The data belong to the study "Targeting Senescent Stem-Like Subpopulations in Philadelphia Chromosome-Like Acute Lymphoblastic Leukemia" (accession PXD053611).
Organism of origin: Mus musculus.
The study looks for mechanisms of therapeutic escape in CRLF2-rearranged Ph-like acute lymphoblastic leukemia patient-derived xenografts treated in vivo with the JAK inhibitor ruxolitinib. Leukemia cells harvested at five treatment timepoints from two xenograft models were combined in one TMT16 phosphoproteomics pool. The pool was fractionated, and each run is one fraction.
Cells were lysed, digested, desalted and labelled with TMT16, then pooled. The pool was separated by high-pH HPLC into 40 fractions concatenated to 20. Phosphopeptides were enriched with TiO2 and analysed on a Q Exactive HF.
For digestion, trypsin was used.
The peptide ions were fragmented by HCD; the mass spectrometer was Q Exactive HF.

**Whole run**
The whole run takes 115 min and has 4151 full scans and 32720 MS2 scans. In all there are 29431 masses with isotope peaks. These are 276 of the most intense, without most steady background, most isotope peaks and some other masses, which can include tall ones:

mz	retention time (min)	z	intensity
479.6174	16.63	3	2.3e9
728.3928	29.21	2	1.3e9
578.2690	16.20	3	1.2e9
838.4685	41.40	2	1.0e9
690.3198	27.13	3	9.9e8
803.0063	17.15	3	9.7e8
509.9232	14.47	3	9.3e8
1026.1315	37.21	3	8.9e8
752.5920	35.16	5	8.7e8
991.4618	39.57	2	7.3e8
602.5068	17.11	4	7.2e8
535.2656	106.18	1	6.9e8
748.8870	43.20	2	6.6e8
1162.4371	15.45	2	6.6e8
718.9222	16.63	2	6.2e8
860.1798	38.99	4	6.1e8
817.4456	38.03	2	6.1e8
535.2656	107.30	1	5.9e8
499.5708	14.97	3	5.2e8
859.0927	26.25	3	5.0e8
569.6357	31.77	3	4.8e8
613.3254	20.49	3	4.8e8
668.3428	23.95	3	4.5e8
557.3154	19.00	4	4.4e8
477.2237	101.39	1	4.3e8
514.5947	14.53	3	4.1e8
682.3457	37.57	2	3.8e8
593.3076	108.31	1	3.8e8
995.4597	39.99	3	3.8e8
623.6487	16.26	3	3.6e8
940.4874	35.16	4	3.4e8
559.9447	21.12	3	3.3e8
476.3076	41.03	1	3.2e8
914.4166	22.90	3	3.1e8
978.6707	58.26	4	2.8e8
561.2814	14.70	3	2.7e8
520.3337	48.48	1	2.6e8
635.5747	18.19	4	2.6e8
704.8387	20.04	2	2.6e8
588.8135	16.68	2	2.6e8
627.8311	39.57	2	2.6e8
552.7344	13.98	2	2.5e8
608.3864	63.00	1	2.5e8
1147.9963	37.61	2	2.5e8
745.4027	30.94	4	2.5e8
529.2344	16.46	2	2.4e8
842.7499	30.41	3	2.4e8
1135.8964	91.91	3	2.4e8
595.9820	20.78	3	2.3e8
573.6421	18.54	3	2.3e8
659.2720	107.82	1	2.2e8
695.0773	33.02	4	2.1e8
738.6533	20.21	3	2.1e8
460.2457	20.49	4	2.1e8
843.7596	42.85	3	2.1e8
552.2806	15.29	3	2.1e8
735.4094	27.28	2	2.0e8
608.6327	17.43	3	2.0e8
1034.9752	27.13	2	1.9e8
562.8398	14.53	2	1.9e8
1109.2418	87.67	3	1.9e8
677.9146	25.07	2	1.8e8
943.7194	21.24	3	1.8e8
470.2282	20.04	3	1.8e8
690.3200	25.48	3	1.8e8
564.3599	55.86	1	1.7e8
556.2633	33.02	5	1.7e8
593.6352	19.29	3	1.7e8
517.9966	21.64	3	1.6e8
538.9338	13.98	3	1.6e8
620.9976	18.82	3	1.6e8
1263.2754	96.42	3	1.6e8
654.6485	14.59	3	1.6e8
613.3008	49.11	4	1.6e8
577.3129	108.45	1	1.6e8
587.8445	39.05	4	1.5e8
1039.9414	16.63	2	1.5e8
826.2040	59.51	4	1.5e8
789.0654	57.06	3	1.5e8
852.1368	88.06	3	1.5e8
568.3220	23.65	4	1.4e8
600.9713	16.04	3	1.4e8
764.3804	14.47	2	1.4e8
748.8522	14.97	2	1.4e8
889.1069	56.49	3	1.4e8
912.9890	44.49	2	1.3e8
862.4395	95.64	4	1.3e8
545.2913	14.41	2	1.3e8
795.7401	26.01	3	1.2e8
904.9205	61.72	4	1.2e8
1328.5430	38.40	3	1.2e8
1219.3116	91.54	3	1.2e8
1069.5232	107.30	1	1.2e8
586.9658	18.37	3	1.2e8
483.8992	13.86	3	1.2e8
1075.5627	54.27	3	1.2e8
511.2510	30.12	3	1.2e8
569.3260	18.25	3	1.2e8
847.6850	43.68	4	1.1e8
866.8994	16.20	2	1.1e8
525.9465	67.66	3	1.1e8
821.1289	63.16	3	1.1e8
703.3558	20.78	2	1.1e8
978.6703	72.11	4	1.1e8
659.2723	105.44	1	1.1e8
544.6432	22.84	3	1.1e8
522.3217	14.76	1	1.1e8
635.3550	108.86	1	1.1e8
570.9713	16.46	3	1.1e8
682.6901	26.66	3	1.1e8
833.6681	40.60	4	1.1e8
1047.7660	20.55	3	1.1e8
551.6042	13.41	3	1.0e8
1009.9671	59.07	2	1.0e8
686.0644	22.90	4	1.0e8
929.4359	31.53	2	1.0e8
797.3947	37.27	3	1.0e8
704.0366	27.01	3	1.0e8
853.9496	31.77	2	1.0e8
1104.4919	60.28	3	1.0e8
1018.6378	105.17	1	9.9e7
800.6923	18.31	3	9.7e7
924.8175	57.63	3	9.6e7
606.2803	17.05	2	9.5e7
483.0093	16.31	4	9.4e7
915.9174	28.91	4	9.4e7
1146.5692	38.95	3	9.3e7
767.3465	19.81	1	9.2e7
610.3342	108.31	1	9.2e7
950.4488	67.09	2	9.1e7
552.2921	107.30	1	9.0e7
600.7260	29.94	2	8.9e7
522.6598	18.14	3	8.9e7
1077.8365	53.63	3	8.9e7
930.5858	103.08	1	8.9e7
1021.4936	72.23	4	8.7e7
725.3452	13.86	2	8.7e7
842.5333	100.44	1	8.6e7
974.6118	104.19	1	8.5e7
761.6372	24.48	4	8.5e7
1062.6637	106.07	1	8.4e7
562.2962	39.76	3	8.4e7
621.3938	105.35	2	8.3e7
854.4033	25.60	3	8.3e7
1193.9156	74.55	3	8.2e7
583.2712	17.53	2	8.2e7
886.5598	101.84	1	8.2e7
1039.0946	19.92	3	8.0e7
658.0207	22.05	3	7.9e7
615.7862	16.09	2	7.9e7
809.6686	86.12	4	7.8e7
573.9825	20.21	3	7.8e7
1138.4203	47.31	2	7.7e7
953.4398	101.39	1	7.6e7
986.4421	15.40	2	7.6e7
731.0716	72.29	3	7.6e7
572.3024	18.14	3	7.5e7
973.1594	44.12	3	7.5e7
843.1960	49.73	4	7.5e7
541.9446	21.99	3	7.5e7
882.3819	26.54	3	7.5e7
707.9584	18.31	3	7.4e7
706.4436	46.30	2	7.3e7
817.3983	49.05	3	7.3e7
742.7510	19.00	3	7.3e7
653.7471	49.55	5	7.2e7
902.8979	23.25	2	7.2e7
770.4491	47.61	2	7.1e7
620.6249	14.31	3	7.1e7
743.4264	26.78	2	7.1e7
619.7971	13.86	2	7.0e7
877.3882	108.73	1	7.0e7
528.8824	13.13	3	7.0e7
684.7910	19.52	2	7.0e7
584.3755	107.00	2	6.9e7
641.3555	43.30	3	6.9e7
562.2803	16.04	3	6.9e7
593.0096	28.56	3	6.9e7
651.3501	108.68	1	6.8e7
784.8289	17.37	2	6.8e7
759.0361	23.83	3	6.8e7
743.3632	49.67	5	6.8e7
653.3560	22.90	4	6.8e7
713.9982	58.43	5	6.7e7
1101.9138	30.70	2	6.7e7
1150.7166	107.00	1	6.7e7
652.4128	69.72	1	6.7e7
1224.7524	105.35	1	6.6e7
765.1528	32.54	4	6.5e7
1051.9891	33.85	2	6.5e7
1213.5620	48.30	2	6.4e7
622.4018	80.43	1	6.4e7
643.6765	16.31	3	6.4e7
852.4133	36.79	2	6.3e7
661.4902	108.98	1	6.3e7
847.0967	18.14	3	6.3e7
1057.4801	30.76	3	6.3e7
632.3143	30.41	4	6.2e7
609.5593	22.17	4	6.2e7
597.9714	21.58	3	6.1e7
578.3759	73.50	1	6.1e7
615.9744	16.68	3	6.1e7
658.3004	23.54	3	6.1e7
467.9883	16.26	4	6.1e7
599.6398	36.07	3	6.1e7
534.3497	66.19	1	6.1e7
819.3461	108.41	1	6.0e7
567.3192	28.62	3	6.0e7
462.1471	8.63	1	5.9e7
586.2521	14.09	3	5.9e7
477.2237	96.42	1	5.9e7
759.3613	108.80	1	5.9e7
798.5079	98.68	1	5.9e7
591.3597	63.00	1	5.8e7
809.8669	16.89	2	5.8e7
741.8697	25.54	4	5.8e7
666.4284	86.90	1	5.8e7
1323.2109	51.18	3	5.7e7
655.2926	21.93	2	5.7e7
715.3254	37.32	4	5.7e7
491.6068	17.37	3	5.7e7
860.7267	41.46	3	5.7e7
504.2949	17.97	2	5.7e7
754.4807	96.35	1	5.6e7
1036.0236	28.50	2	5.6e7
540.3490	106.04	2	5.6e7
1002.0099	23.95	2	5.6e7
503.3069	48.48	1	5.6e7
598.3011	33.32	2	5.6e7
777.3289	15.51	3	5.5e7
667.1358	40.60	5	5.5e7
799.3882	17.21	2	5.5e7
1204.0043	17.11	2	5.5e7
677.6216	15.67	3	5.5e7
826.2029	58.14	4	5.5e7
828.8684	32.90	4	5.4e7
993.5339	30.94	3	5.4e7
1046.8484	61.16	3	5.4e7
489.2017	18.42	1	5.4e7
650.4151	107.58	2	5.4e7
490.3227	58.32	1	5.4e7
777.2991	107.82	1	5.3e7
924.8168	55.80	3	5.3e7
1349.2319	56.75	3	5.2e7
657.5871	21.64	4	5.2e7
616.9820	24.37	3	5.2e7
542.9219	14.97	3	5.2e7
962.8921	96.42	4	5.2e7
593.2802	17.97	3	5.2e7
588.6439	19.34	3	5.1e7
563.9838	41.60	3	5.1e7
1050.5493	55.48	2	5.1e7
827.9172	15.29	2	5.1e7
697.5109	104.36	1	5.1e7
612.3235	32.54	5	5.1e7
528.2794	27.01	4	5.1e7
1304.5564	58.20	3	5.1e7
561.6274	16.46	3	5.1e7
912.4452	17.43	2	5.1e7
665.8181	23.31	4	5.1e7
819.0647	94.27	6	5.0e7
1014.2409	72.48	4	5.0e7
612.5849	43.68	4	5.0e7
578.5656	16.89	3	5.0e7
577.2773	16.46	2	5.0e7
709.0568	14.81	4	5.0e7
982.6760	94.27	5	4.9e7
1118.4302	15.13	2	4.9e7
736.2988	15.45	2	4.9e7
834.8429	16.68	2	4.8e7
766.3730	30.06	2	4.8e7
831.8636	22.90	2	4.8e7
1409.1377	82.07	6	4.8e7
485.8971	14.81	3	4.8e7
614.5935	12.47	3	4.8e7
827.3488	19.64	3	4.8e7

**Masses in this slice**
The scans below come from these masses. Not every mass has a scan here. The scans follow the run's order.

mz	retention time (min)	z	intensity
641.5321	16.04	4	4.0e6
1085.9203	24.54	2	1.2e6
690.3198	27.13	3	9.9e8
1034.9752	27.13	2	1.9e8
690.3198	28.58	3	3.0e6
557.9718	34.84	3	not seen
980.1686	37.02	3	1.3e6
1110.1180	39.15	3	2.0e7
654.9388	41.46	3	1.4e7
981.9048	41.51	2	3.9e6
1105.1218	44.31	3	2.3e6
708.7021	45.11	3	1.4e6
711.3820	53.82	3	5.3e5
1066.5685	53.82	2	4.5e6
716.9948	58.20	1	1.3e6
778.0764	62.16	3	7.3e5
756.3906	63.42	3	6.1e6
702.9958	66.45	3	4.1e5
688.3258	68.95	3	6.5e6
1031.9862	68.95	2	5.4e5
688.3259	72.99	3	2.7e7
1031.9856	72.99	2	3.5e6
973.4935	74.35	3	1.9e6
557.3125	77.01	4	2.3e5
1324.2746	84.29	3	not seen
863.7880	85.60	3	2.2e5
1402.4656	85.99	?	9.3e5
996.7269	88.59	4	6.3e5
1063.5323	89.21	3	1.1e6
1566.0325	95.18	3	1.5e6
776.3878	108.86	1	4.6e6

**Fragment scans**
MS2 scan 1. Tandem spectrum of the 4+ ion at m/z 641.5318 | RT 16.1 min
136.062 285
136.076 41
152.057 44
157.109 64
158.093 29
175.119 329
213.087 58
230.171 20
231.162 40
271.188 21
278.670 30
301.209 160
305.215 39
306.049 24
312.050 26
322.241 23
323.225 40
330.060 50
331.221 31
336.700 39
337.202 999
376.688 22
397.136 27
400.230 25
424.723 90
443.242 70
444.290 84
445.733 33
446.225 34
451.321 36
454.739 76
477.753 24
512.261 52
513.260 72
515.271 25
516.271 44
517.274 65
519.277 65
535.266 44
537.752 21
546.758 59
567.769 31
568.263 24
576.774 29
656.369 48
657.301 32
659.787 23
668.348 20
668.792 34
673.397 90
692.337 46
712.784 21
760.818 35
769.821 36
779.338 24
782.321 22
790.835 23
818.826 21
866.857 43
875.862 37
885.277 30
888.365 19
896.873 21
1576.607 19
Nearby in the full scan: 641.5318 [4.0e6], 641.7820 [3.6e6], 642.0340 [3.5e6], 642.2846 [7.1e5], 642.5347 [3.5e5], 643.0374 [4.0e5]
Assignments:
* 175.12 = y1
* 331.22 = y2
* 454.74 = y6++
* 576.77 = y8++
* 231.16 = b1++
* 673.40 = b3
* 337.20 = b3++
* 443.24 = b5++
* 157.11 = y1-H2O
* 158.09 = y1-NH3
* 445.73 = y6-H2O++
* 446.23 = y6-NH3++
* 567.77 = y8-H2O++
* 568.26 = y8-NH3++
* 790.84 = y12-H3PO4++
* 896.87 = y14-H3PO4++
* 656.37 = b3-NH3
* 477.75 = b6-H3PO4++
* 535.27 = b7-H3PO4++
* 657.30 = b9-H3PO4++
* 779.34 = b11-H3PO4++
* 213.09 = int(PD)
* 136.08 = immonium Y
* 305.22 = tag ion
Match: (tmtpro)-RPDPDS(ph)DEDEDYERERR
Posterior probability: 99%

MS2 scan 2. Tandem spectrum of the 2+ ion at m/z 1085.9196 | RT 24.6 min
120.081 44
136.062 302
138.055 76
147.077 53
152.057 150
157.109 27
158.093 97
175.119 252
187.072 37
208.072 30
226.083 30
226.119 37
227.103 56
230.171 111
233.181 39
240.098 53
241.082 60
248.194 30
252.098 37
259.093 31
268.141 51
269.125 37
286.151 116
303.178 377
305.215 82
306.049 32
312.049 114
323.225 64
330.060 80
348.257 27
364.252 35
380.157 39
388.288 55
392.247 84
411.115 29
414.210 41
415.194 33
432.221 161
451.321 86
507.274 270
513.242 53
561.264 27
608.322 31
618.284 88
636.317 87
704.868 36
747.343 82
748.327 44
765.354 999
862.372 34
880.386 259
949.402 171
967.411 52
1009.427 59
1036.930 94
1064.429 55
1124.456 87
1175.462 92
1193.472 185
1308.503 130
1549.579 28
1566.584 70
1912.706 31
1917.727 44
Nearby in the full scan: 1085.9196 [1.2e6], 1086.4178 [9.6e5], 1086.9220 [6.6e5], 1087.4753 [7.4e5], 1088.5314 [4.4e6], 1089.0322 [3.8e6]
Assignments:
* 175.12 = y1
* 303.18 = y2
* 432.22 = y3
* 561.26 = y4
* 618.28 = y5
* 392.25 = b1
* 507.27 = b2
* 636.32 = b3
* 765.35 = b4
* 880.39 = b5
* 1009.43 = b6
* 1124.46 = b7
* 157.11 = y1-H2O
* 158.09 = y1-NH3
* 286.15 = y2-NH3
* 414.21 = y3-H2O
* 415.19 = y3-NH3
* 748.33 = y6-NH3
* 949.40 = y8-H3PO4
* 1064.43 = y9-H3PO4
* 1566.58 = y13-H3PO4
* 747.34 = b4-H2O
* 862.37 = b5-H2O
* 1193.47 = b8-H3PO4
* 1308.50 = b9-H3PO4
* 364.25 = a1
* 608.32 = a3
* 1036.93 = parent-H3PO4++
* 187.07 = int(GE)
* 241.08 = int(EE-H2O)
* 259.09 = int(EE)
* 120.08 = immonium F
* 305.22 = tag ion
Match: (tmtpro)-SDEEDEDS(ph)DFGEEQR
Posterior probability: 99%

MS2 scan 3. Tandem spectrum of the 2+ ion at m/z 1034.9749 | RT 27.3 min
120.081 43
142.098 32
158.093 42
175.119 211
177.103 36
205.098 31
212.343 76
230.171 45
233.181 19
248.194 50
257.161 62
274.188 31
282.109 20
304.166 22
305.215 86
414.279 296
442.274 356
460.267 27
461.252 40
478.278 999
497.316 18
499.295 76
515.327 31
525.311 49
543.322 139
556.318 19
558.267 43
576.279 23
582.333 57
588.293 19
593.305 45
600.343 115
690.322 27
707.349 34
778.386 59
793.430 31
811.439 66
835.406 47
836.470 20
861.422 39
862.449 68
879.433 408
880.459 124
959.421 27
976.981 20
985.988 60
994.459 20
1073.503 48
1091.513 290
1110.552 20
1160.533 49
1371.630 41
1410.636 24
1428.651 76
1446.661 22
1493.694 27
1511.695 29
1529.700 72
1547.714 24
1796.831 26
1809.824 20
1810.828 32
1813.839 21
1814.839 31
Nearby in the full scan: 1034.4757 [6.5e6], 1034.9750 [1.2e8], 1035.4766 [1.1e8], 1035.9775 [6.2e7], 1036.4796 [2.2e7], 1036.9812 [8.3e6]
Assignments:
* 175.12 = y1
* 274.19 = y2
* 478.28 = y4
* 593.31 = y5
* 707.35 = y6
* 778.39 = y7
* 879.43 = y8
* 994.46 = y9
* 1091.51 = y10
* 442.27 = b1
* 543.32 = b2
* 600.34 = b3
* 811.44 = b5
* 158.09 = y1-NH3
* 257.16 = y2-NH3
* 460.27 = y4-H2O
* 461.25 = y4-NH3
* 576.28 = y5-NH3
* 690.32 = y6-NH3
* 861.42 = y8-H2O
* 1073.50 = y10-H2O
* 1160.53 = y11-H3PO4
* 1371.63 = y13-H3PO4
* 1428.65 = y14-H3PO4
* 1529.70 = y15-H3PO4
* 525.31 = b2-H2O
* 582.33 = b3-H2O
* 793.43 = b5-H2O
* 880.46 = b6-H3PO4
* 1493.69 = b12-H3PO4
* 414.28 = a1
* 515.33 = a2
* 985.99 = parent-H3PO4++
* 177.10 = int(GF-CO)
* 205.10 = int(GF)
* 304.17 = int(GFV)
* 120.08 = immonium F
* 305.22 = tag ion
Match: (tmtpro)-HTGPNS(ph)PDTANDGFVR
Posterior probability: 99%

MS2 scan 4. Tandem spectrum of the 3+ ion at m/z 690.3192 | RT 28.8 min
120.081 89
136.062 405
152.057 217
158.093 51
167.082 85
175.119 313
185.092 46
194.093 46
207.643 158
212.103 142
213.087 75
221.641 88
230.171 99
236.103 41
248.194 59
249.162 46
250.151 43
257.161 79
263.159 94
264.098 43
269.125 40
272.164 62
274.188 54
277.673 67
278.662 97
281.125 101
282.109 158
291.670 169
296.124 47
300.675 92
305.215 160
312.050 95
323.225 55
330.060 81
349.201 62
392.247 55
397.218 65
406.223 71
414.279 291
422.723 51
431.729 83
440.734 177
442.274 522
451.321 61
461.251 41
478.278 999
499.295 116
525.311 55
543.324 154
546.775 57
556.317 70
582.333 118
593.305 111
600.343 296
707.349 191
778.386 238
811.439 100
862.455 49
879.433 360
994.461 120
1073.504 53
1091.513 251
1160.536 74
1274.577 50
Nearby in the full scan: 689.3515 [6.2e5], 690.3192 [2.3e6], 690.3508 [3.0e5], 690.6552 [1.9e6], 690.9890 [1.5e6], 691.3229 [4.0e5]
Same neutral mass as scan 3, at another charge, but 2 min later. Recurring here: scan 3's y2, y4, y5, y6, y7, y8, y9 and y10.
Assignments:
* 175.12 = y1
* 274.19 = y2
* 478.28 = y4
* 593.31 = y5
* 707.35 = y6
* 778.39 = y7
* 879.43 = y8
* 994.46 = y9
* 1091.51 = y10
* 442.27 = b1
* 221.64 = b1++
* 543.32 = b2
* 272.16 = b2++
* 600.34 = b3
* 300.68 = b3++
* 349.20 = b4++
* 811.44 = b5
* 406.22 = b5++
* 158.09 = y1-NH3
* 257.16 = y2-NH3
* 461.25 = y4-NH3
* 1073.50 = y10-H2O
* 1160.54 = y11-H3PO4
* 1274.58 = y12-H3PO4
* 525.31 = b2-H2O
* 263.16 = b2-H2O++
* 582.33 = b3-H2O
* 291.67 = b3-H2O++
* 397.22 = b5-H2O++
* 440.73 = b6-H3PO4++
* 546.78 = b8-H3PO4++
* 414.28 = a1
* 185.09 = int(PD-CO)
* 212.10 = int(PN)
* 213.09 = int(PD)
* 269.13 = int(GPN)
* 120.08 = immonium F
* 305.22 = tag ion
Match: (tmtpro)-HTGPNS(ph)PDTANDGFVR
Posterior probability: 99%

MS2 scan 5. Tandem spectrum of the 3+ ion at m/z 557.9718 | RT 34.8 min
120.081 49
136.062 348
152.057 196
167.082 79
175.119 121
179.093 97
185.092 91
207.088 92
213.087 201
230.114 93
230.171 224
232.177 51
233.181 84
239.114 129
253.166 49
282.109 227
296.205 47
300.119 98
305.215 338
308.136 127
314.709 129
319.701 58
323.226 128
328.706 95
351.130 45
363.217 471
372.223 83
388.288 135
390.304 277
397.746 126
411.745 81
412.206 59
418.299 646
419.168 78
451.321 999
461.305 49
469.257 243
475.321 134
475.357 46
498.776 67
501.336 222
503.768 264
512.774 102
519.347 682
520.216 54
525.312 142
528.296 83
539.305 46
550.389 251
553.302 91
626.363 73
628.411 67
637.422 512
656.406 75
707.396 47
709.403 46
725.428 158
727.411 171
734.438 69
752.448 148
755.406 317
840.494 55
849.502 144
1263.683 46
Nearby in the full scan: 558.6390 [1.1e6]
Assignments:
* 451.32 = y1
* 550.39 = y2
* 637.42 = y3
* 752.45 = y4
* 849.50 = y5
* 418.30 = b1
* 519.35 = b2
* 656.41 = b3
* 328.71 = b3++
* 412.21 = b4++
* 734.44 = y4-H2O
* 528.30 = y7-H3PO4++
* 501.34 = b2-H2O
* 319.70 = b3-H2O++
* 725.43 = b4-H3PO4
* 363.22 = b4-H3PO4++
* 411.75 = b5-H3PO4++
* 469.26 = b6-H3PO4++
* 512.77 = b7-H3PO4++
* 390.30 = a1
* 628.41 = a3
* 525.31 = parent-H3PO4+++
* 185.09 = int(PD-CO)
* 213.09 = int(PD)
* 239.11 = int(TH)
* 282.11 = int(PDS-H2O)
* 300.12 = int(PDS)
* 305.22 = tag ion
Match: (tmtpro)-ITHS(ph)PDSVK(tmtpro)
Posterior probability: 99%

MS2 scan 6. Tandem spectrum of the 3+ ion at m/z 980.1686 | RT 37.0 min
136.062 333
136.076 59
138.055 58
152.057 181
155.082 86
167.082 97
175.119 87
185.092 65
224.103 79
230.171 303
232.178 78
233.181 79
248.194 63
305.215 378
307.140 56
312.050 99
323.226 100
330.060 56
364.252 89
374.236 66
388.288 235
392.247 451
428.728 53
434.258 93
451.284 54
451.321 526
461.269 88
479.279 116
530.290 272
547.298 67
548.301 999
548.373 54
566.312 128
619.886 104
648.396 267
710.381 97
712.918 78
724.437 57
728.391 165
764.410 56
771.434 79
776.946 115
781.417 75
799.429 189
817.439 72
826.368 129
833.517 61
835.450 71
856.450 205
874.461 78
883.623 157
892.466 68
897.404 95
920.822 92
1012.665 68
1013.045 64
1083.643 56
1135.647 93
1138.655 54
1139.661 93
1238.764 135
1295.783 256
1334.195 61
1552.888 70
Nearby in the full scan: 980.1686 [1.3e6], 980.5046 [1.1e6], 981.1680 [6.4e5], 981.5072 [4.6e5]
Assignments:
* 451.32 = y1
* 883.62 = y2
* 1012.67 = y3
* 1238.76 = y5
* 619.89 = y5++
* 1295.78 = y6
* 648.40 = y6++
* 712.92 = y7++
* 1552.89 = y9
* 776.95 = y9++
* 392.25 = b1
* 479.28 = b2
* 566.31 = b3
* 764.41 = b5
* 835.45 = b6
* 892.47 = b7
* 461.27 = b2-H2O
* 548.30 = b3-H2O
* 817.44 = b6-H2O
* 874.46 = b7-H2O
* 364.25 = a1
* 451.28 = a2
* 155.08 = int(GP)
* 167.08 = int(SP-H2O)
* 185.09 = int(SP)
* 305.22 = tag ion
Match: (tmtpro)-SSSPTAGPS(ph)TEGAEGPEEK(tmtpro)K(tmtpro)
Posterior probability: 70%
Other contenders: (tmtpro)-SSSPTAGPST(ph)EGAEGPEEK(tmtpro)K(tmtpro) (20%)
The site of the modification is ambiguous.

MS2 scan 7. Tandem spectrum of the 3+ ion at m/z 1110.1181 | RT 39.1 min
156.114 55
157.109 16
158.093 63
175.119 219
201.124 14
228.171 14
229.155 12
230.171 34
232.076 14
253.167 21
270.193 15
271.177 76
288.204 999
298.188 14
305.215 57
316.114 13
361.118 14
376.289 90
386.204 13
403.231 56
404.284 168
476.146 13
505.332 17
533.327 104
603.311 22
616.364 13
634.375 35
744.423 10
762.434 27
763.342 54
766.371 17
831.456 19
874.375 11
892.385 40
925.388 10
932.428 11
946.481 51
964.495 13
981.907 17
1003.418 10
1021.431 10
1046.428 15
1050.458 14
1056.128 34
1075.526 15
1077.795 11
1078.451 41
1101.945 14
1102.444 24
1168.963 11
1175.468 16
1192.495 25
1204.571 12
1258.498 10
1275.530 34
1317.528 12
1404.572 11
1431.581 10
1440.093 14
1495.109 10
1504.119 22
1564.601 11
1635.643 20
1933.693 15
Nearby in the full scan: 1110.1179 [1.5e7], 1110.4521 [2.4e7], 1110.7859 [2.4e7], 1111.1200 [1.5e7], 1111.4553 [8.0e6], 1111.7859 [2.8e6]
Assignments:
* 175.12 = y1
* 288.20 = y2
* 403.23 = y3
* 603.31 = y5
* 763.34 = y6
* 892.39 = y7
* 1021.43 = y8
* 1078.45 = y9
* 1192.50 = y10
* 404.28 = b1
* 533.33 = b2
* 634.38 = b3
* 762.43 = b4
* 157.11 = y1-H2O
* 158.09 = y1-NH3
* 270.19 = y2-H2O
* 271.18 = y2-NH3
* 386.20 = y3-NH3
* 874.38 = y7-H2O
* 1003.42 = y8-H2O
* 1175.47 = y10-NH3
* 1275.53 = y11-CH4SO
* 1404.57 = y12-CH4SO
* 1564.60 = y13-CH4SO
* 1635.64 = y14-CH4SO
* 616.36 = b3-H2O
* 744.42 = b4-H2O
* 831.46 = b5-H3PO4
* 946.48 = b6-H3PO4
* 1075.53 = b7-H3PO4
* 1204.57 = b8-H3PO4
* 766.37 = b11-H3PO4++
* 376.29 = a1
* 505.33 = a2
* 232.08 = int(AC(cam))
* 316.11 = int(GEE)
* 361.12 = int(AC(cam)E)
* 476.15 = int(GEEC(cam))
* 305.22 = tag ion
Match: (tmtpro)-VETQS(ph)DEENGRAC(cam)EM(ox)NGEEC(cam)AEDLR
Posterior probability: 99%

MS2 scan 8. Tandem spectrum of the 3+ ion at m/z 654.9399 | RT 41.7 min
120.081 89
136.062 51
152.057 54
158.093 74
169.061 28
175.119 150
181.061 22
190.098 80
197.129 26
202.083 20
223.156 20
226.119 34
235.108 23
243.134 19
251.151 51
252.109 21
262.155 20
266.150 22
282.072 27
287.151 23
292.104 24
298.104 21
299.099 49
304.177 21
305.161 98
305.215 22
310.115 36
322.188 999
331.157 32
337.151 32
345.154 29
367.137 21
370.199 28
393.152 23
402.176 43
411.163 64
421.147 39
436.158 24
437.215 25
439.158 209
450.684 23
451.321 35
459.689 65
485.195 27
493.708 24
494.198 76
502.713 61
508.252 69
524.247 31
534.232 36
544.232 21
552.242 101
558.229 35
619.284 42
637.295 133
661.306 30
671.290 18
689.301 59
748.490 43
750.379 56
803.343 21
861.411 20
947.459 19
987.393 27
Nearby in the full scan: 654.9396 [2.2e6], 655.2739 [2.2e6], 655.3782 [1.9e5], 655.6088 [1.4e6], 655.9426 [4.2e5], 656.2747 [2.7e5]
Assignments:
* 175.12 = y1
* 322.19 = y2
* 437.22 = y3
* 508.25 = y4
* 637.30 = y5
* 750.38 = y6
* 439.16 = b4
* 552.24 = b5
* 689.30 = b6
* 345.15 = b6++
* 803.34 = b7
* 402.18 = b7++
* 459.69 = b8++
* 158.09 = y1-NH3
* 304.18 = y2-H2O
* 305.16 = y2-NH3
* 619.28 = y5-H2O
* 861.41 = y7-NH3
* 947.46 = y8-H3PO4
* 169.06 = b2-H2O
* 421.15 = b4-H2O
* 534.23 = b5-H2O
* 671.29 = b6-H2O
* 450.68 = b8-H2O++
* 987.39 = b9-H3PO4
* 494.20 = b9-H3PO4++
* 558.23 = b10-H3PO4++
* 411.16 = a4
* 524.25 = a5
* 661.31 = a6
* 223.16 = int(HL-CO)
* 243.13 = int(IE)
* 251.15 = int(HL)
* 252.11 = int(HN)
* 310.12 = int(GDH)
* 367.14 = int(HND)
* 120.08 = immonium F
Match: (ac)-SGDHLHNDS(ph)QIEADFR
Posterior probability: 99%

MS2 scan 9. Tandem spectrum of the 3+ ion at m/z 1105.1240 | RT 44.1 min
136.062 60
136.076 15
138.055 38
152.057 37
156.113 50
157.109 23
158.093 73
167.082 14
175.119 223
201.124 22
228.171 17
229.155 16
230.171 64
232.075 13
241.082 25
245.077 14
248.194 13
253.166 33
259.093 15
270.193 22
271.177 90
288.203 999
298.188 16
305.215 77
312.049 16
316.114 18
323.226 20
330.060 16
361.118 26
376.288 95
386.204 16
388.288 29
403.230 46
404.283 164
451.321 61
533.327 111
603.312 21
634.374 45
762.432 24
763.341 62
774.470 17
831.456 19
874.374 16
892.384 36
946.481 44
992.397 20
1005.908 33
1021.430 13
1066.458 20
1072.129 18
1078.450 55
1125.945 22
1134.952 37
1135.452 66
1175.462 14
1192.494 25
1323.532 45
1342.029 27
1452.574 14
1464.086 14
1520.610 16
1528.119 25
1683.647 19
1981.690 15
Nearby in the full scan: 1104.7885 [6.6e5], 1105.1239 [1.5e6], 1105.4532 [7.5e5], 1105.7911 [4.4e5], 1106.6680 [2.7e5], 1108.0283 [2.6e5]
Assignments:
* 175.12 = y1
* 288.20 = y2
* 403.23 = y3
* 603.31 = y5
* 763.34 = y6
* 892.38 = y7
* 1021.43 = y8
* 1078.45 = y9
* 1192.49 = y10
* 1323.53 = y11
* 1452.57 = y12
* 1683.65 = y14
* 1005.91 = y17++
* 1134.95 = y19++
* 404.28 = b1
* 533.33 = b2
* 634.37 = b3
* 762.43 = b4
* 157.11 = y1-H2O
* 158.09 = y1-NH3
* 270.19 = y2-H2O
* 271.18 = y2-NH3
* 386.20 = y3-NH3
* 874.37 = y7-H2O
* 1175.46 = y10-NH3
* 1125.95 = y19-H2O++
* 831.46 = b5-H3PO4
* 946.48 = b6-H3PO4
* 1464.09 = b23-H3PO4++
* 376.29 = a1
* 1072.13 = parent-H3PO4+++
* 232.08 = int(AC(cam))
* 241.08 = int(EE-H2O)
* 245.08 = int(DE)
* 259.09 = int(EE)
* 316.11 = int(GEE)
* 361.12 = int(AC(cam)E)
* 305.22 = tag ion
* 1135.45 = y19++ isotope
Match: (tmtpro)-VETQS(ph)DEENGRAC(cam)EMNGEEC(cam)AEDLR via the M+1 peak
Posterior probability: 99%

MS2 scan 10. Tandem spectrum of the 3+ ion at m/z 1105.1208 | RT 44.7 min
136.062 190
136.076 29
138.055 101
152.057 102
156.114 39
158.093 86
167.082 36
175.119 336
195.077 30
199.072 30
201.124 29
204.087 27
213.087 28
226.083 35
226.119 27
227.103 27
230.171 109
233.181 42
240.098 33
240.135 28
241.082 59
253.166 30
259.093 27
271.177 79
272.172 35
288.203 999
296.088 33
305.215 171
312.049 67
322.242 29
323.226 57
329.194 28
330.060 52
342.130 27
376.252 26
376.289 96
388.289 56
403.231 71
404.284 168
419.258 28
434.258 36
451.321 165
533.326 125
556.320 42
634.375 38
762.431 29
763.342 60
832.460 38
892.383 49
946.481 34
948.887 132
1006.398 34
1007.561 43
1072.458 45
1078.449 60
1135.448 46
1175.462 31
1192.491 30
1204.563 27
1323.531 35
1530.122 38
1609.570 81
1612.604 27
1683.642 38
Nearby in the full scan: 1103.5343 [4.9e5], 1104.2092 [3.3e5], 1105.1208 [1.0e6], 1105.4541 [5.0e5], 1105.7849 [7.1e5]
Relative to scan 7, the neutral mass is about 14.99 Da lighter. Shared peaks include that scan's b4, y1, y2, y3, y6, y7, y9 and y10.
Assignments:
* 175.12 = y1
* 288.20 = y2
* 403.23 = y3
* 763.34 = y6
* 892.38 = y7
* 1078.45 = y9
* 1192.49 = y10
* 1323.53 = y11
* 1612.60 = y13
* 1683.64 = y14
* 948.89 = y16++
* 1006.40 = y17++
* 1135.45 = y19++
* 404.28 = b1
* 533.33 = b2
* 634.38 = b3
* 762.43 = b4
* 158.09 = y1-NH3
* 271.18 = y2-NH3
* 1175.46 = y10-NH3
* 946.48 = b6-H3PO4
* 1204.56 = b8-H3PO4
* 376.29 = a1
* 1072.46 = parent-H3PO4+++
* 241.08 = int(EE-H2O)
* 259.09 = int(EE)
* 305.22 = tag ion
Match: (tmtpro)-VETQS(ph)DEEN(deam)GRAC(cam)EMNGEEC(cam)AEDLR
Posterior probability: 90%

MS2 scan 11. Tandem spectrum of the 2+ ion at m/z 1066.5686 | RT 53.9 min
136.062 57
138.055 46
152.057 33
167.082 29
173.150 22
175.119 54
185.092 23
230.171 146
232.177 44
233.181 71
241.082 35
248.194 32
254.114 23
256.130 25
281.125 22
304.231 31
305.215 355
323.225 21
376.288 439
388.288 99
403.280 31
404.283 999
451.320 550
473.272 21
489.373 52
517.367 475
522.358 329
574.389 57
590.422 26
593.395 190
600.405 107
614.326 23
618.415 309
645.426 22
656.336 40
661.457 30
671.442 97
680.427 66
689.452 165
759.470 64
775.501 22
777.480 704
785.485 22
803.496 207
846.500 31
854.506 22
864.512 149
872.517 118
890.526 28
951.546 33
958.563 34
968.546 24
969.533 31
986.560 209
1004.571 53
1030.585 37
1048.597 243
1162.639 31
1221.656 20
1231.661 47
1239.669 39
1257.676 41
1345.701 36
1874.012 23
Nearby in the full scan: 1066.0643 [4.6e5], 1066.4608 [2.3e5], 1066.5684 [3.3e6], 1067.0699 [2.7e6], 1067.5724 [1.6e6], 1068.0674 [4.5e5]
Assignments:
* 451.32 = y1
* 522.36 = y2
* 593.40 = y3
* 680.43 = y4
* 777.48 = y5
* 864.51 = y6
* 951.55 = y7
* 1048.60 = y8
* 1162.64 = y9
* 404.28 = b1
* 517.37 = b2
* 618.42 = b3
* 689.45 = b4
* 803.50 = b5
* 759.47 = y5-H2O
* 846.50 = y6-H2O
* 1030.59 = y8-H2O
* 1231.66 = y10-H3PO4
* 1345.70 = y11-H3PO4
* 600.41 = b3-H2O
* 671.44 = b4-H2O
* 785.49 = b5-H2O
* 872.52 = b6-H3PO4
* 986.56 = b7-H3PO4
* 1257.68 = b10-H3PO4
* 376.29 = a1
* 489.37 = a2
* 590.42 = a3
* 661.46 = a4
* 775.50 = a5
* 167.08 = int(PS-H2O)
* 185.09 = int(PS)
* 256.13 = int(PSA)
* 305.22 = tag ion
Match: (tmtpro)-VLTANS(ph)NPSSPSAAK(tmtpro)
Posterior probability: 98%

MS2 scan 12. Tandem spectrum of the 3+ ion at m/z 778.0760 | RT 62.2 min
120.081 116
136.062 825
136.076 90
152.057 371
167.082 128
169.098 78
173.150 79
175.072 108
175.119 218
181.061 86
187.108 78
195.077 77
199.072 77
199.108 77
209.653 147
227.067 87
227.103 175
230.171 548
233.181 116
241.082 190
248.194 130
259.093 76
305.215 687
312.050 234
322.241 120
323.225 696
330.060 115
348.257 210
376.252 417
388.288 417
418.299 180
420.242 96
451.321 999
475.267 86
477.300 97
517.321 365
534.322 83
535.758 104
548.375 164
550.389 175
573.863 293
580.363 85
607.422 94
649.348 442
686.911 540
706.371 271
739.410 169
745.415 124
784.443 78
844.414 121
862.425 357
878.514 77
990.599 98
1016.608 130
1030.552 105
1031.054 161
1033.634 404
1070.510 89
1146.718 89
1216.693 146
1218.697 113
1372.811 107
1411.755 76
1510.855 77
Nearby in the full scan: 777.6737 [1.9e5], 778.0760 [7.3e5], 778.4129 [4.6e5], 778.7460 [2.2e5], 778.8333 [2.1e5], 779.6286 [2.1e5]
Assignments:
* 451.32 = y1
* 607.42 = y2
* 1033.63 = y6
* 517.32 = y6++
* 1146.72 = y7
* 573.86 = y7++
* 1372.81 = y9
* 686.91 = y9++
* 376.25 = b1
* 477.30 = b2
* 534.32 = b3
* 649.35 = b4
* 706.37 = b5
* 1016.61 = y6-NH3
* 862.43 = b7-H3PO4
* 348.26 = a1
* 745.42 = parent-H3PO4+++
* 305.22 = tag ion
Match: (tmtpro)-ATGDGSS(ph)PELPSLERK(tmtpro)
Posterior probability: 85%
Other contenders: (tmtpro)-ATGDGS(ph)SPELPSLERK(tmtpro) (15%)
The site of the modification is ambiguous.

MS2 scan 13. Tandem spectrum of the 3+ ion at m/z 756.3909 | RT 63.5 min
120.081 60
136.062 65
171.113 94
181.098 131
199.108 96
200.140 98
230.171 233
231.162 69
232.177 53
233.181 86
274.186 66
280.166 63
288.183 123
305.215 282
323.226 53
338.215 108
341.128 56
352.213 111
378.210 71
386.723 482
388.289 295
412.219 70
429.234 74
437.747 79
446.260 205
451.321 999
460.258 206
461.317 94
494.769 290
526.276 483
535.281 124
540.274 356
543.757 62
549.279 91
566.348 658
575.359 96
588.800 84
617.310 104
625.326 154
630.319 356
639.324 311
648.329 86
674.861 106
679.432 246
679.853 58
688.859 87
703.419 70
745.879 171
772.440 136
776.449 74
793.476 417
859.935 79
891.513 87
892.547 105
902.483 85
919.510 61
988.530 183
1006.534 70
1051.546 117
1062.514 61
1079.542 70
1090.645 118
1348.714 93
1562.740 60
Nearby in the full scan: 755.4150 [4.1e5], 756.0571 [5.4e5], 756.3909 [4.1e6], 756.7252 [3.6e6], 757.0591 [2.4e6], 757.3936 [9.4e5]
Assignments:
* 451.32 = y1
* 566.35 = y2
* 679.43 = y3
* 793.48 = y4
* 892.55 = y5
* 1090.65 = y7
* 461.32 = b1
* 231.16 = b1++
* 575.36 = b2
* 288.18 = b2++
* 703.42 = b3
* 352.21 = b3++
* 776.45 = y4-NH3
* 772.44 = b4-H3PO4
* 386.72 = b4-H3PO4++
* 919.51 = b5-H3PO4
* 460.26 = b5-H3PO4++
* 1079.54 = b6-H3PO4
* 540.27 = b6-H3PO4++
* 588.80 = b7-H3PO4++
* 639.32 = b8-H3PO4++
* 688.86 = b9-H3PO4++
* 745.88 = b10-H3PO4++
* 859.94 = b12-H3PO4++
* 171.11 = int(PT-CO)
* 181.10 = int(PT-H2O)
* 199.11 = int(PT)
* 412.22 = int(PTVN)
* 120.08 = immonium F
* 305.22 = tag ion
Match: (tmtpro)-RNQS(ph)FC(cam)PTVNLDK(tmtpro)
Posterior probability: 99%

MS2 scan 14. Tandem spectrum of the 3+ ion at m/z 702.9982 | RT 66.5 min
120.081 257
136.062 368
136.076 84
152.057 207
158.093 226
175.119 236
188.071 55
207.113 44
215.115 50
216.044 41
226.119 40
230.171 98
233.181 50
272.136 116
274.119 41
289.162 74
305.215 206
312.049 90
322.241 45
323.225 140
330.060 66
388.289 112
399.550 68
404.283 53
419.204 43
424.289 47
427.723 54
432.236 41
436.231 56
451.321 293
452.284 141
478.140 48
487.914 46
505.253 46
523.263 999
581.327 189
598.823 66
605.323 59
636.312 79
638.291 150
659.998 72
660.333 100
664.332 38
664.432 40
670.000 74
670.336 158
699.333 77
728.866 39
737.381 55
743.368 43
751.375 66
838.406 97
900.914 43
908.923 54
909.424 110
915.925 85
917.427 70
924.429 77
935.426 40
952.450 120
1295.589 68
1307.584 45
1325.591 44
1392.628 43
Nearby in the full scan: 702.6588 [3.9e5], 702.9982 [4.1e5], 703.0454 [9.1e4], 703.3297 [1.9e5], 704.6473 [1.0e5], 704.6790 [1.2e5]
Assignments:
* 175.12 = y1
* 289.16 = y3
* 436.23 = y4
* 523.26 = y5
* 638.29 = y6
* 751.38 = y7
* 838.41 = y8
* 952.45 = y9
* 636.31 = y11++
* 452.28 = b1
* 581.33 = b2
* 158.09 = y1-NH3
* 215.12 = y2-NH3
* 272.14 = y3-NH3
* 419.20 = y4-NH3
* 505.25 = y5-H2O
* 935.43 = y9-NH3
* 737.38 = b4-H3PO4
* 743.37 = b10-H3PO4++
* 424.29 = a1
* 670.00 = parent-H3PO4+++
* 120.08 = immonium F
* 136.08 = immonium Y
* 305.22 = tag ion
* 670.34 = parent-H3PO4+++ isotope
Match: (tmtpro)-FESS(ph)YRNSLDSFGGR via the M+1 peak
Posterior probability: 75%
Other contenders: (tmtpro)-FES(ph)SYRNSLDSFGGR via the M+1 peak (25%)
The site of the modification is ambiguous.

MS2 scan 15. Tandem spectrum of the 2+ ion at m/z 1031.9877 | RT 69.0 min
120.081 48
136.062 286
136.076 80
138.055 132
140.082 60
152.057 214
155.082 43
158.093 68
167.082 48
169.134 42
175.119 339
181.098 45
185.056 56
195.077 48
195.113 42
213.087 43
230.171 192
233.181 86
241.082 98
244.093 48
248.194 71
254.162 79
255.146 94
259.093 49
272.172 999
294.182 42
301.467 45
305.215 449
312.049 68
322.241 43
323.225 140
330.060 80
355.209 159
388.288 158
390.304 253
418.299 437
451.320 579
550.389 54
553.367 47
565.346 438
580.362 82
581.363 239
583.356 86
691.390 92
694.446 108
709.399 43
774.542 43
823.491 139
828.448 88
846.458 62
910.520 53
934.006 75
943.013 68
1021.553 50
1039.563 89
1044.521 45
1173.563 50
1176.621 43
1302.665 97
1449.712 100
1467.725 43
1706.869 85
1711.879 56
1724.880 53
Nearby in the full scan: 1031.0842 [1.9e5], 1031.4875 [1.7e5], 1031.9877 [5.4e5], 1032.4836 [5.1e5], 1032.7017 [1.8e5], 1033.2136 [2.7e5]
Assignments:
* 175.12 = y1
* 272.17 = y2
* 418.30 = b1
* 581.36 = b2
* 694.45 = b3
* 823.49 = b4
* 910.52 = b5
* 1039.56 = b6
* 1176.62 = b7
* 158.09 = y1-NH3
* 254.16 = y2-H2O
* 255.15 = y2-NH3
* 355.21 = y3-H3PO4
* 565.35 = y5-H3PO4
* 1021.55 = b6-H2O
* 1302.67 = b9-H3PO4
* 390.30 = a1
* 553.37 = a2
* 136.08 = immonium Y
* 305.22 = tag ion
Match: (tmtpro)-IYLESEHGS(ph)PLT(ph)PR
Posterior probability: 98%

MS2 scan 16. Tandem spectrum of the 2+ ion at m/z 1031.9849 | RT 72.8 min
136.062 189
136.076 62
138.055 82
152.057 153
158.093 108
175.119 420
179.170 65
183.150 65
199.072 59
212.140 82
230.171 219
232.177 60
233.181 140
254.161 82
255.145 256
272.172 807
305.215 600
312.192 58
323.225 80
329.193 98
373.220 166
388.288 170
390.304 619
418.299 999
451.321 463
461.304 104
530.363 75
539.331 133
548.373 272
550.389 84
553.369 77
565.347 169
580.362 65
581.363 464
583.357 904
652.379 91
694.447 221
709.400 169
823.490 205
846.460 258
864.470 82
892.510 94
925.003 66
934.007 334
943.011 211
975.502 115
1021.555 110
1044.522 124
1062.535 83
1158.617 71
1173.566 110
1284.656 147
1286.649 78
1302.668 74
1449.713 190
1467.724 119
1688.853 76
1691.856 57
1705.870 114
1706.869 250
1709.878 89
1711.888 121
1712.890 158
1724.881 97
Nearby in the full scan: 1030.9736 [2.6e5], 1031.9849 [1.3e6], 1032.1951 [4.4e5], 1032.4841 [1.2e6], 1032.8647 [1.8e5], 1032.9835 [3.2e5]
The same precursor as scan 15, but 4 min later. A modification may sit on another residue here, which would move the fragments between the two sites. Shared peaks include that scan's b1, b2, b3, b4, y1 and y2.
Assignments:
* 175.12 = y1
* 272.17 = y2
* 373.22 = y3
* 583.36 = y5
* 418.30 = b1
* 581.36 = b2
* 694.45 = b3
* 823.49 = b4
* 158.09 = y1-NH3
* 254.16 = y2-H2O
* 255.15 = y2-NH3
* 565.35 = y5-H2O
* 652.38 = y6-H3PO4
* 709.40 = y7-H3PO4
* 846.46 = y8-H3PO4
* 975.50 = y9-H3PO4
* 892.51 = b5-H3PO4
* 1021.56 = b6-H3PO4
* 1158.62 = b7-H3PO4
* 390.30 = a1
* 553.37 = a2
* 312.19 = int(PLT)
* 136.08 = immonium Y
* 305.22 = tag ion
Match: (tmtpro)-IYLES(ph)EHGS(ph)PLTPR
Posterior probability: 95%

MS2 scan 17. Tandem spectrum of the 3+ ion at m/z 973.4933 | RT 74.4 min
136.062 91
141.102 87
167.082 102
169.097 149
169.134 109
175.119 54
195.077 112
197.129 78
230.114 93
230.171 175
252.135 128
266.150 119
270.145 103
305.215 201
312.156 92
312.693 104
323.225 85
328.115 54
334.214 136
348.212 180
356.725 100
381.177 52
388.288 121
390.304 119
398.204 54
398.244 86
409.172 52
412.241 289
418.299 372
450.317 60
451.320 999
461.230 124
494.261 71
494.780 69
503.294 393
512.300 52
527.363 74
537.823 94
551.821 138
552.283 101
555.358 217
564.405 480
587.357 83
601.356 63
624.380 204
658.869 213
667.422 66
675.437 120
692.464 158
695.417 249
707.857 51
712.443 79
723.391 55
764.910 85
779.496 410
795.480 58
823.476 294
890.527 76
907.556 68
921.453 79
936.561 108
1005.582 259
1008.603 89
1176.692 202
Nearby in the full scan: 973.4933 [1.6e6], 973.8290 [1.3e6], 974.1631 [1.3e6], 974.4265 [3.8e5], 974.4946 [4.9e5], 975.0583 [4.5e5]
Assignments:
* 451.32 = y1
* 564.41 = y2
* 692.46 = y3
* 779.50 = y4
* 907.56 = y5
* 1008.60 = y6
* 1176.69 = y8
* 418.30 = b1
* 555.36 = b2
* 921.45 = b5
* 461.23 = b5++
* 675.44 = y3-NH3
* 890.53 = y5-NH3
* 624.38 = b3-H3PO4
* 312.69 = b3-H3PO4++
* 695.42 = b4-H3PO4
* 348.21 = b4-H3PO4++
* 823.48 = b5-H3PO4
* 412.24 = b5-H3PO4++
* 936.56 = b6-H3PO4
* 552.28 = b7-H3PO4++
* 707.86 = b10-H3PO4++
* 390.30 = a1
* 527.36 = a2
* 141.10 = int(PA-CO)
* 169.10 = int(PA)
* 169.13 = int(PV-CO)
* 197.13 = int(PV)
* 230.11 = int(TQ)
* 252.14 = int(TPA-H2O)
* 270.15 = int(TPA)
* 312.16 = int(PVD)
* 398.20 = int(PATQ)
* 305.22 = tag ion
Match: (tmtpro)-LHS(ph)AQLS(ph)PVDETPATQSQLK(tmtpro)
Posterior probability: 98%

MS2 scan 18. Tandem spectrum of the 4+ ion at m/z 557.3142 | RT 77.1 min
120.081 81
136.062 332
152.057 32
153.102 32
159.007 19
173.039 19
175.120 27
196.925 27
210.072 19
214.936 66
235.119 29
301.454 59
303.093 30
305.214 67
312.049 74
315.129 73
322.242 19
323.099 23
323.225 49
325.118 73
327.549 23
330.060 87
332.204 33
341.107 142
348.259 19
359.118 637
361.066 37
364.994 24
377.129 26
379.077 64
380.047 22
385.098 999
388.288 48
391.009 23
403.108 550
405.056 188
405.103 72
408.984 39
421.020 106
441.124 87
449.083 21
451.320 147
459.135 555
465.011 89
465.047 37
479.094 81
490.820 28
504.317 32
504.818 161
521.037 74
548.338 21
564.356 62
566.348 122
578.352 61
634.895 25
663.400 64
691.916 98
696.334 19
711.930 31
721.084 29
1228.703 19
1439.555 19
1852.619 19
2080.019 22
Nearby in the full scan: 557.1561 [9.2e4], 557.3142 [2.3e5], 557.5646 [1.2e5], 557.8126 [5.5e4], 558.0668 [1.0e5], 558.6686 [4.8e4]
Assignments:
* 451.32 = y1
* 566.35 = y2
* 663.40 = y3
* 332.20 = y3++
* 504.82 = b6++
* 578.35 = b7++
* 634.90 = b8++
* 691.92 = b9++
* 548.34 = y2-H2O
* 120.08 = immonium F
* 305.21 = tag ion
Match: (tmtpro)-SLLRPHFLNT(ph)PDK(tmtpro)
Posterior probability: 90%

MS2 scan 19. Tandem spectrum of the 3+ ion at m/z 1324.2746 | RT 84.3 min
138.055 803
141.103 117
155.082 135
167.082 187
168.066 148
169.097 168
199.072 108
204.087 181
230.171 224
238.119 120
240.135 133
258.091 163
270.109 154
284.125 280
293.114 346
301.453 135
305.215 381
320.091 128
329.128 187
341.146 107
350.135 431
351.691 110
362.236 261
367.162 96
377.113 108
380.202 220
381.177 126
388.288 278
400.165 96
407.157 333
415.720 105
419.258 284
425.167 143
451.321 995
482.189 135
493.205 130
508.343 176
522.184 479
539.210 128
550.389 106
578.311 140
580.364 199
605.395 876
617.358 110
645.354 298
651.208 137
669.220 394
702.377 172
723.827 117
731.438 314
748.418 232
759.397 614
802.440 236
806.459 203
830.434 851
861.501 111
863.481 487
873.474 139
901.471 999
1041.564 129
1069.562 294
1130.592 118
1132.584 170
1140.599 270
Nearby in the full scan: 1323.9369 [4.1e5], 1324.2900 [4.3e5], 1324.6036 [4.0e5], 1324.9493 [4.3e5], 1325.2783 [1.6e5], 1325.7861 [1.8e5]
Assignments:
* 451.32 = y1
* 508.34 = y2
* 605.40 = y3
* 362.24 = b1
* 419.26 = b2
* 645.35 = b4
* 702.38 = b5
* 759.40 = b6
* 830.43 = b7
* 901.47 = b8
* 1069.56 = b10
* 1140.60 = b11
* 731.44 = y5-H3PO4
* 1130.59 = y8-H3PO4
* 617.36 = a4
* 802.44 = a7
* 873.47 = a8
* 1041.56 = a10
* 240.14 = int(AAP)
* 284.13 = int(GPE)
* 329.13 = int(APC(cam))
* 341.15 = int(GPEG)
* 400.17 = int(FDH)
* 305.22 = tag ion
Match: (tmtpro)-GGPEGGAAPAAPC(cam)AAGSGPADTEMEEVFDHGS(ph)PGK(tmtpro) via the M+1 peak
Posterior probability: 90%

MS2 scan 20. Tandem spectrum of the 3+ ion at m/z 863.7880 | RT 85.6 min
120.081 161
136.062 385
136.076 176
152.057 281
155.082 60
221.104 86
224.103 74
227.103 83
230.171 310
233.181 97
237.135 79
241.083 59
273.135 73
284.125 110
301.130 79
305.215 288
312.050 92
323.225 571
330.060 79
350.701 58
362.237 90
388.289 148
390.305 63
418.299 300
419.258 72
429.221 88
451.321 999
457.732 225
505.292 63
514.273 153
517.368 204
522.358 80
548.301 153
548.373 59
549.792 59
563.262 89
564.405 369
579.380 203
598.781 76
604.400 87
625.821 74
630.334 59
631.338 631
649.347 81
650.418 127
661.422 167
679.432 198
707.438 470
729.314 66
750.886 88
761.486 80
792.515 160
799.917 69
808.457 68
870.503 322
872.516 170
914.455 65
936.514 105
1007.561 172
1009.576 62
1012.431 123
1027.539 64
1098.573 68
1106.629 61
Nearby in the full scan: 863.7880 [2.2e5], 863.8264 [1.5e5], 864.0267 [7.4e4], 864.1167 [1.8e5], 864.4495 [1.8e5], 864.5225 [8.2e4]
Assignments:
* 451.32 = y1
* 522.36 = y2
* 579.38 = y3
* 650.42 = y4
* 707.44 = y5
* 870.50 = y6
* 1007.56 = y7
* 1106.63 = y8
* 362.24 = b1
* 419.26 = b2
* 548.30 = b3
* 729.31 = b4
* 1012.43 = b7
* 631.34 = b4-H3PO4
* 914.46 = b7-H3PO4
* 1027.54 = b8-H3PO4
* 1098.57 = b9-H3PO4
* 284.13 = int(PEG)
* 136.08 = immonium Y
* 305.22 = tag ion
Match: (tmtpro)-GGET(ph)PEGLATSVVHYGAGAK(tmtpro)
Posterior probability: 90%

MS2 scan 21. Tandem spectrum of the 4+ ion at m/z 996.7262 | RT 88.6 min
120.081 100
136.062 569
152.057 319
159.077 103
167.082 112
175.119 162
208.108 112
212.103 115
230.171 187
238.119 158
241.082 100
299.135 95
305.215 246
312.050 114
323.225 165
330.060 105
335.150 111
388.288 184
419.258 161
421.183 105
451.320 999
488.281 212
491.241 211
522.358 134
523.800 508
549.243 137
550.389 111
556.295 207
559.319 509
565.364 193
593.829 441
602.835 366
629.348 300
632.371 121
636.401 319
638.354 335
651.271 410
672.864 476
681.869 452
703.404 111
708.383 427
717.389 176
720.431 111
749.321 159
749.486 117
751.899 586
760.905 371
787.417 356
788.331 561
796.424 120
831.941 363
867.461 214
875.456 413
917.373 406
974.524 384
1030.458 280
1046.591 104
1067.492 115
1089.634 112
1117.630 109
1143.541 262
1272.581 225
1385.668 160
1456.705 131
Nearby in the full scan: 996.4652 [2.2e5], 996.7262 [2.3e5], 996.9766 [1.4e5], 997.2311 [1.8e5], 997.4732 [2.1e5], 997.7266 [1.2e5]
Assignments:
* 175.12 = y1
* 419.26 = b1
* 974.52 = b7-NH3
* 120.08 = immonium F
* 305.22 = tag ion
Match: (tmtpro)-NLTVDGSFGPWSPWTPC(cam)THTDGTAVGSC(cam)LC(cam)RSR
Posterior probability: 25%
Other contenders: (tmtpro)-K(tmtpro)VEET(ph)VAT(ph)SEMDESLEC(cam)AGAQ(deam)SLPAEK(tmtpro) via the M+1 peak (5%); other (70%)

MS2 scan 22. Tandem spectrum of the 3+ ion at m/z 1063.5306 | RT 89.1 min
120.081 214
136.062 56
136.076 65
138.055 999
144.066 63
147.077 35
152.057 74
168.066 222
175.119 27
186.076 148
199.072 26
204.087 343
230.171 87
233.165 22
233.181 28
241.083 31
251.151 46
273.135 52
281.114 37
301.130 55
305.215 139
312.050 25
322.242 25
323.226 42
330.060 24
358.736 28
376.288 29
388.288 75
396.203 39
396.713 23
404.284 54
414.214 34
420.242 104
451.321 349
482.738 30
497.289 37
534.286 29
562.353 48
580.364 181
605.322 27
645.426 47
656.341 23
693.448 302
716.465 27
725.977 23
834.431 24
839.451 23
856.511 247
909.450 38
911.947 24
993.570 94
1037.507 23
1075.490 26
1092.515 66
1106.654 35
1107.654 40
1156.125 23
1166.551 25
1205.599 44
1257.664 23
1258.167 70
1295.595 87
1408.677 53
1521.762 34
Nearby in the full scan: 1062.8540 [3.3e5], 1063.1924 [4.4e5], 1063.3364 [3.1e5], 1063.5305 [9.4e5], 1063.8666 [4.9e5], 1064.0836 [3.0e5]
Assignments:
* 451.32 = y1
* 580.36 = y2
* 693.45 = y3
* 856.51 = y4
* 993.57 = y5
* 497.29 = y5++
* 1106.65 = y6
* 420.24 = b1
* 534.29 = b2
* 605.32 = b3
* 834.43 = b5
* 1092.52 = b7
* 1205.60 = b8
* 562.35 = y2-H2O
* 1075.49 = b7-NH3
* 138.06 = ox HexNAc fragment
* 144.07 = ox HexNAc fragment
* 168.07 = ox HexNAc-2H2O
* 186.08 = ox HexNAc-H2O
* 204.09 = ox HexNAc
* 1156.13 = Y0++
* 1257.66 = Y1++
* 251.15 = int(LH)
* 273.14 = int(HY-CO)
* 301.13 = int(HY)
* 414.21 = int(LHY)
* 136.08 = immonium Y
* 305.22 = tag ion
* 1107.65 = y6 isotope
Match: (tmtpro)-DNATQEEILHYLEK(tmtpro) with an N-glycan of about 876 Da, composition not settled, taking the precursor as the M+1 isotope peak
Posterior probability: 90%

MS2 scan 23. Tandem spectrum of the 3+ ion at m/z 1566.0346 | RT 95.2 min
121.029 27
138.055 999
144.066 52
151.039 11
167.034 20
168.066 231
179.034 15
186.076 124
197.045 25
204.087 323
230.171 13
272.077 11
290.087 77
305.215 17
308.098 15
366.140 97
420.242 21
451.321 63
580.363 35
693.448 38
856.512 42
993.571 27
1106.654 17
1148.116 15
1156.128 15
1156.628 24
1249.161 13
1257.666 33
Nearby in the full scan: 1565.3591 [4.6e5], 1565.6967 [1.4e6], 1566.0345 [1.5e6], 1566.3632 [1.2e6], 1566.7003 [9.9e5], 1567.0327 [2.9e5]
Assignments:
* 451.32 = y1
* 580.36 = y2
* 693.45 = y3
* 856.51 = y4
* 993.57 = y5
* 1106.65 = y6
* 420.24 = b1
* 138.06 = ox HexNAc fragment
* 144.07 = ox HexNAc fragment
* 168.07 = ox HexNAc-2H2O
* 186.08 = ox HexNAc-H2O
* 204.09 = ox HexNAc
* 366.14 = ox HexHexNAc
* 1156.13 = Y0++
* 1257.67 = Y1++
* 305.22 = tag ion
* 1156.63 = Y0++ isotope
Match: (tmtpro)-DNATQEEILHYLEK(tmtpro) carrying about 2385 Da of N-glycan of unsettled composition
Posterior probability: 90%

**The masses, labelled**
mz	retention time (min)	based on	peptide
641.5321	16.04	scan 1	(tmtpro)-RPDPDS(ph)DEDEDYERERR
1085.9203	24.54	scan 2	(tmtpro)-SDEEDEDS(ph)DFGEEQR
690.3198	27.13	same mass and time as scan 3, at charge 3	(tmtpro)-HTGPNS(ph)PDTANDGFVR
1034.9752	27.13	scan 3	(tmtpro)-HTGPNS(ph)PDTANDGFVR
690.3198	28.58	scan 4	(tmtpro)-HTGPNS(ph)PDTANDGFVR
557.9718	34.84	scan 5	(tmtpro)-ITHS(ph)PDSVK(tmtpro)
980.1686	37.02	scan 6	(tmtpro)-SSSPTAGPS(ph)TEGAEGPEEK(tmtpro)K(tmtpro) (site uncertain)
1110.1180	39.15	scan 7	(tmtpro)-VETQS(ph)DEENGRAC(cam)EM(ox)NGEEC(cam)AEDLR
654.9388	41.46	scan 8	(ac)-SGDHLHNDS(ph)QIEADFR
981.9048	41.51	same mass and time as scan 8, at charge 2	(ac)-SGDHLHNDS(ph)QIEADFR
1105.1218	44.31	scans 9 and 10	(tmtpro)-VETQS(ph)DEENGRAC(cam)EMNGEEC(cam)AEDLR via the M+1 peak
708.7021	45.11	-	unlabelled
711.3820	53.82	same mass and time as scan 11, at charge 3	(tmtpro)-VLTANS(ph)NPSSPSAAK(tmtpro)
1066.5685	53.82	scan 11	(tmtpro)-VLTANS(ph)NPSSPSAAK(tmtpro)
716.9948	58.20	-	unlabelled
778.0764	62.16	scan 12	(tmtpro)-ATGDGSS(ph)PELPSLERK(tmtpro) (site uncertain)
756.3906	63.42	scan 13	(tmtpro)-RNQS(ph)FC(cam)PTVNLDK(tmtpro)
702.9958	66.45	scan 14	(tmtpro)-FESS(ph)YRNSLDSFGGR via the M+1 peak (site uncertain)
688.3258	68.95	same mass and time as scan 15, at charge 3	(tmtpro)-IYLESEHGS(ph)PLT(ph)PR
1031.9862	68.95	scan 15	(tmtpro)-IYLESEHGS(ph)PLT(ph)PR
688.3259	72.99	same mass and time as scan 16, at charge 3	(tmtpro)-IYLES(ph)EHGS(ph)PLTPR
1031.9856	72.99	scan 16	(tmtpro)-IYLES(ph)EHGS(ph)PLTPR
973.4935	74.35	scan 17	(tmtpro)-LHS(ph)AQLS(ph)PVDETPATQSQLK(tmtpro)
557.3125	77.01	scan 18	(tmtpro)-SLLRPHFLNT(ph)PDK(tmtpro)
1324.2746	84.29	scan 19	(tmtpro)-GGPEGGAAPAAPC(cam)AAGSGPADTEMEEVFDHGS(ph)PGK(tmtpro) via the M+1 peak
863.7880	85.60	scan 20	(tmtpro)-GGET(ph)PEGLATSVVHYGAGAK(tmtpro)
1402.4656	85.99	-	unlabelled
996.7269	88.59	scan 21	(tmtpro)-NLTVDGSFGPWSPWTPC(cam)THTDGTAVGSC(cam)LC(cam)RSR (only a guess)
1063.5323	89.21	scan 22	(tmtpro)-DNATQEEILHYLEK(tmtpro) carrying about 876 Da of N-glycan of unsettled composition, taking the precursor as the M+1 isotope peak
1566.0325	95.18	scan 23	(tmtpro)-DNATQEEILHYLEK(tmtpro) plus an N-glycan near 2385 Da; its composition is open
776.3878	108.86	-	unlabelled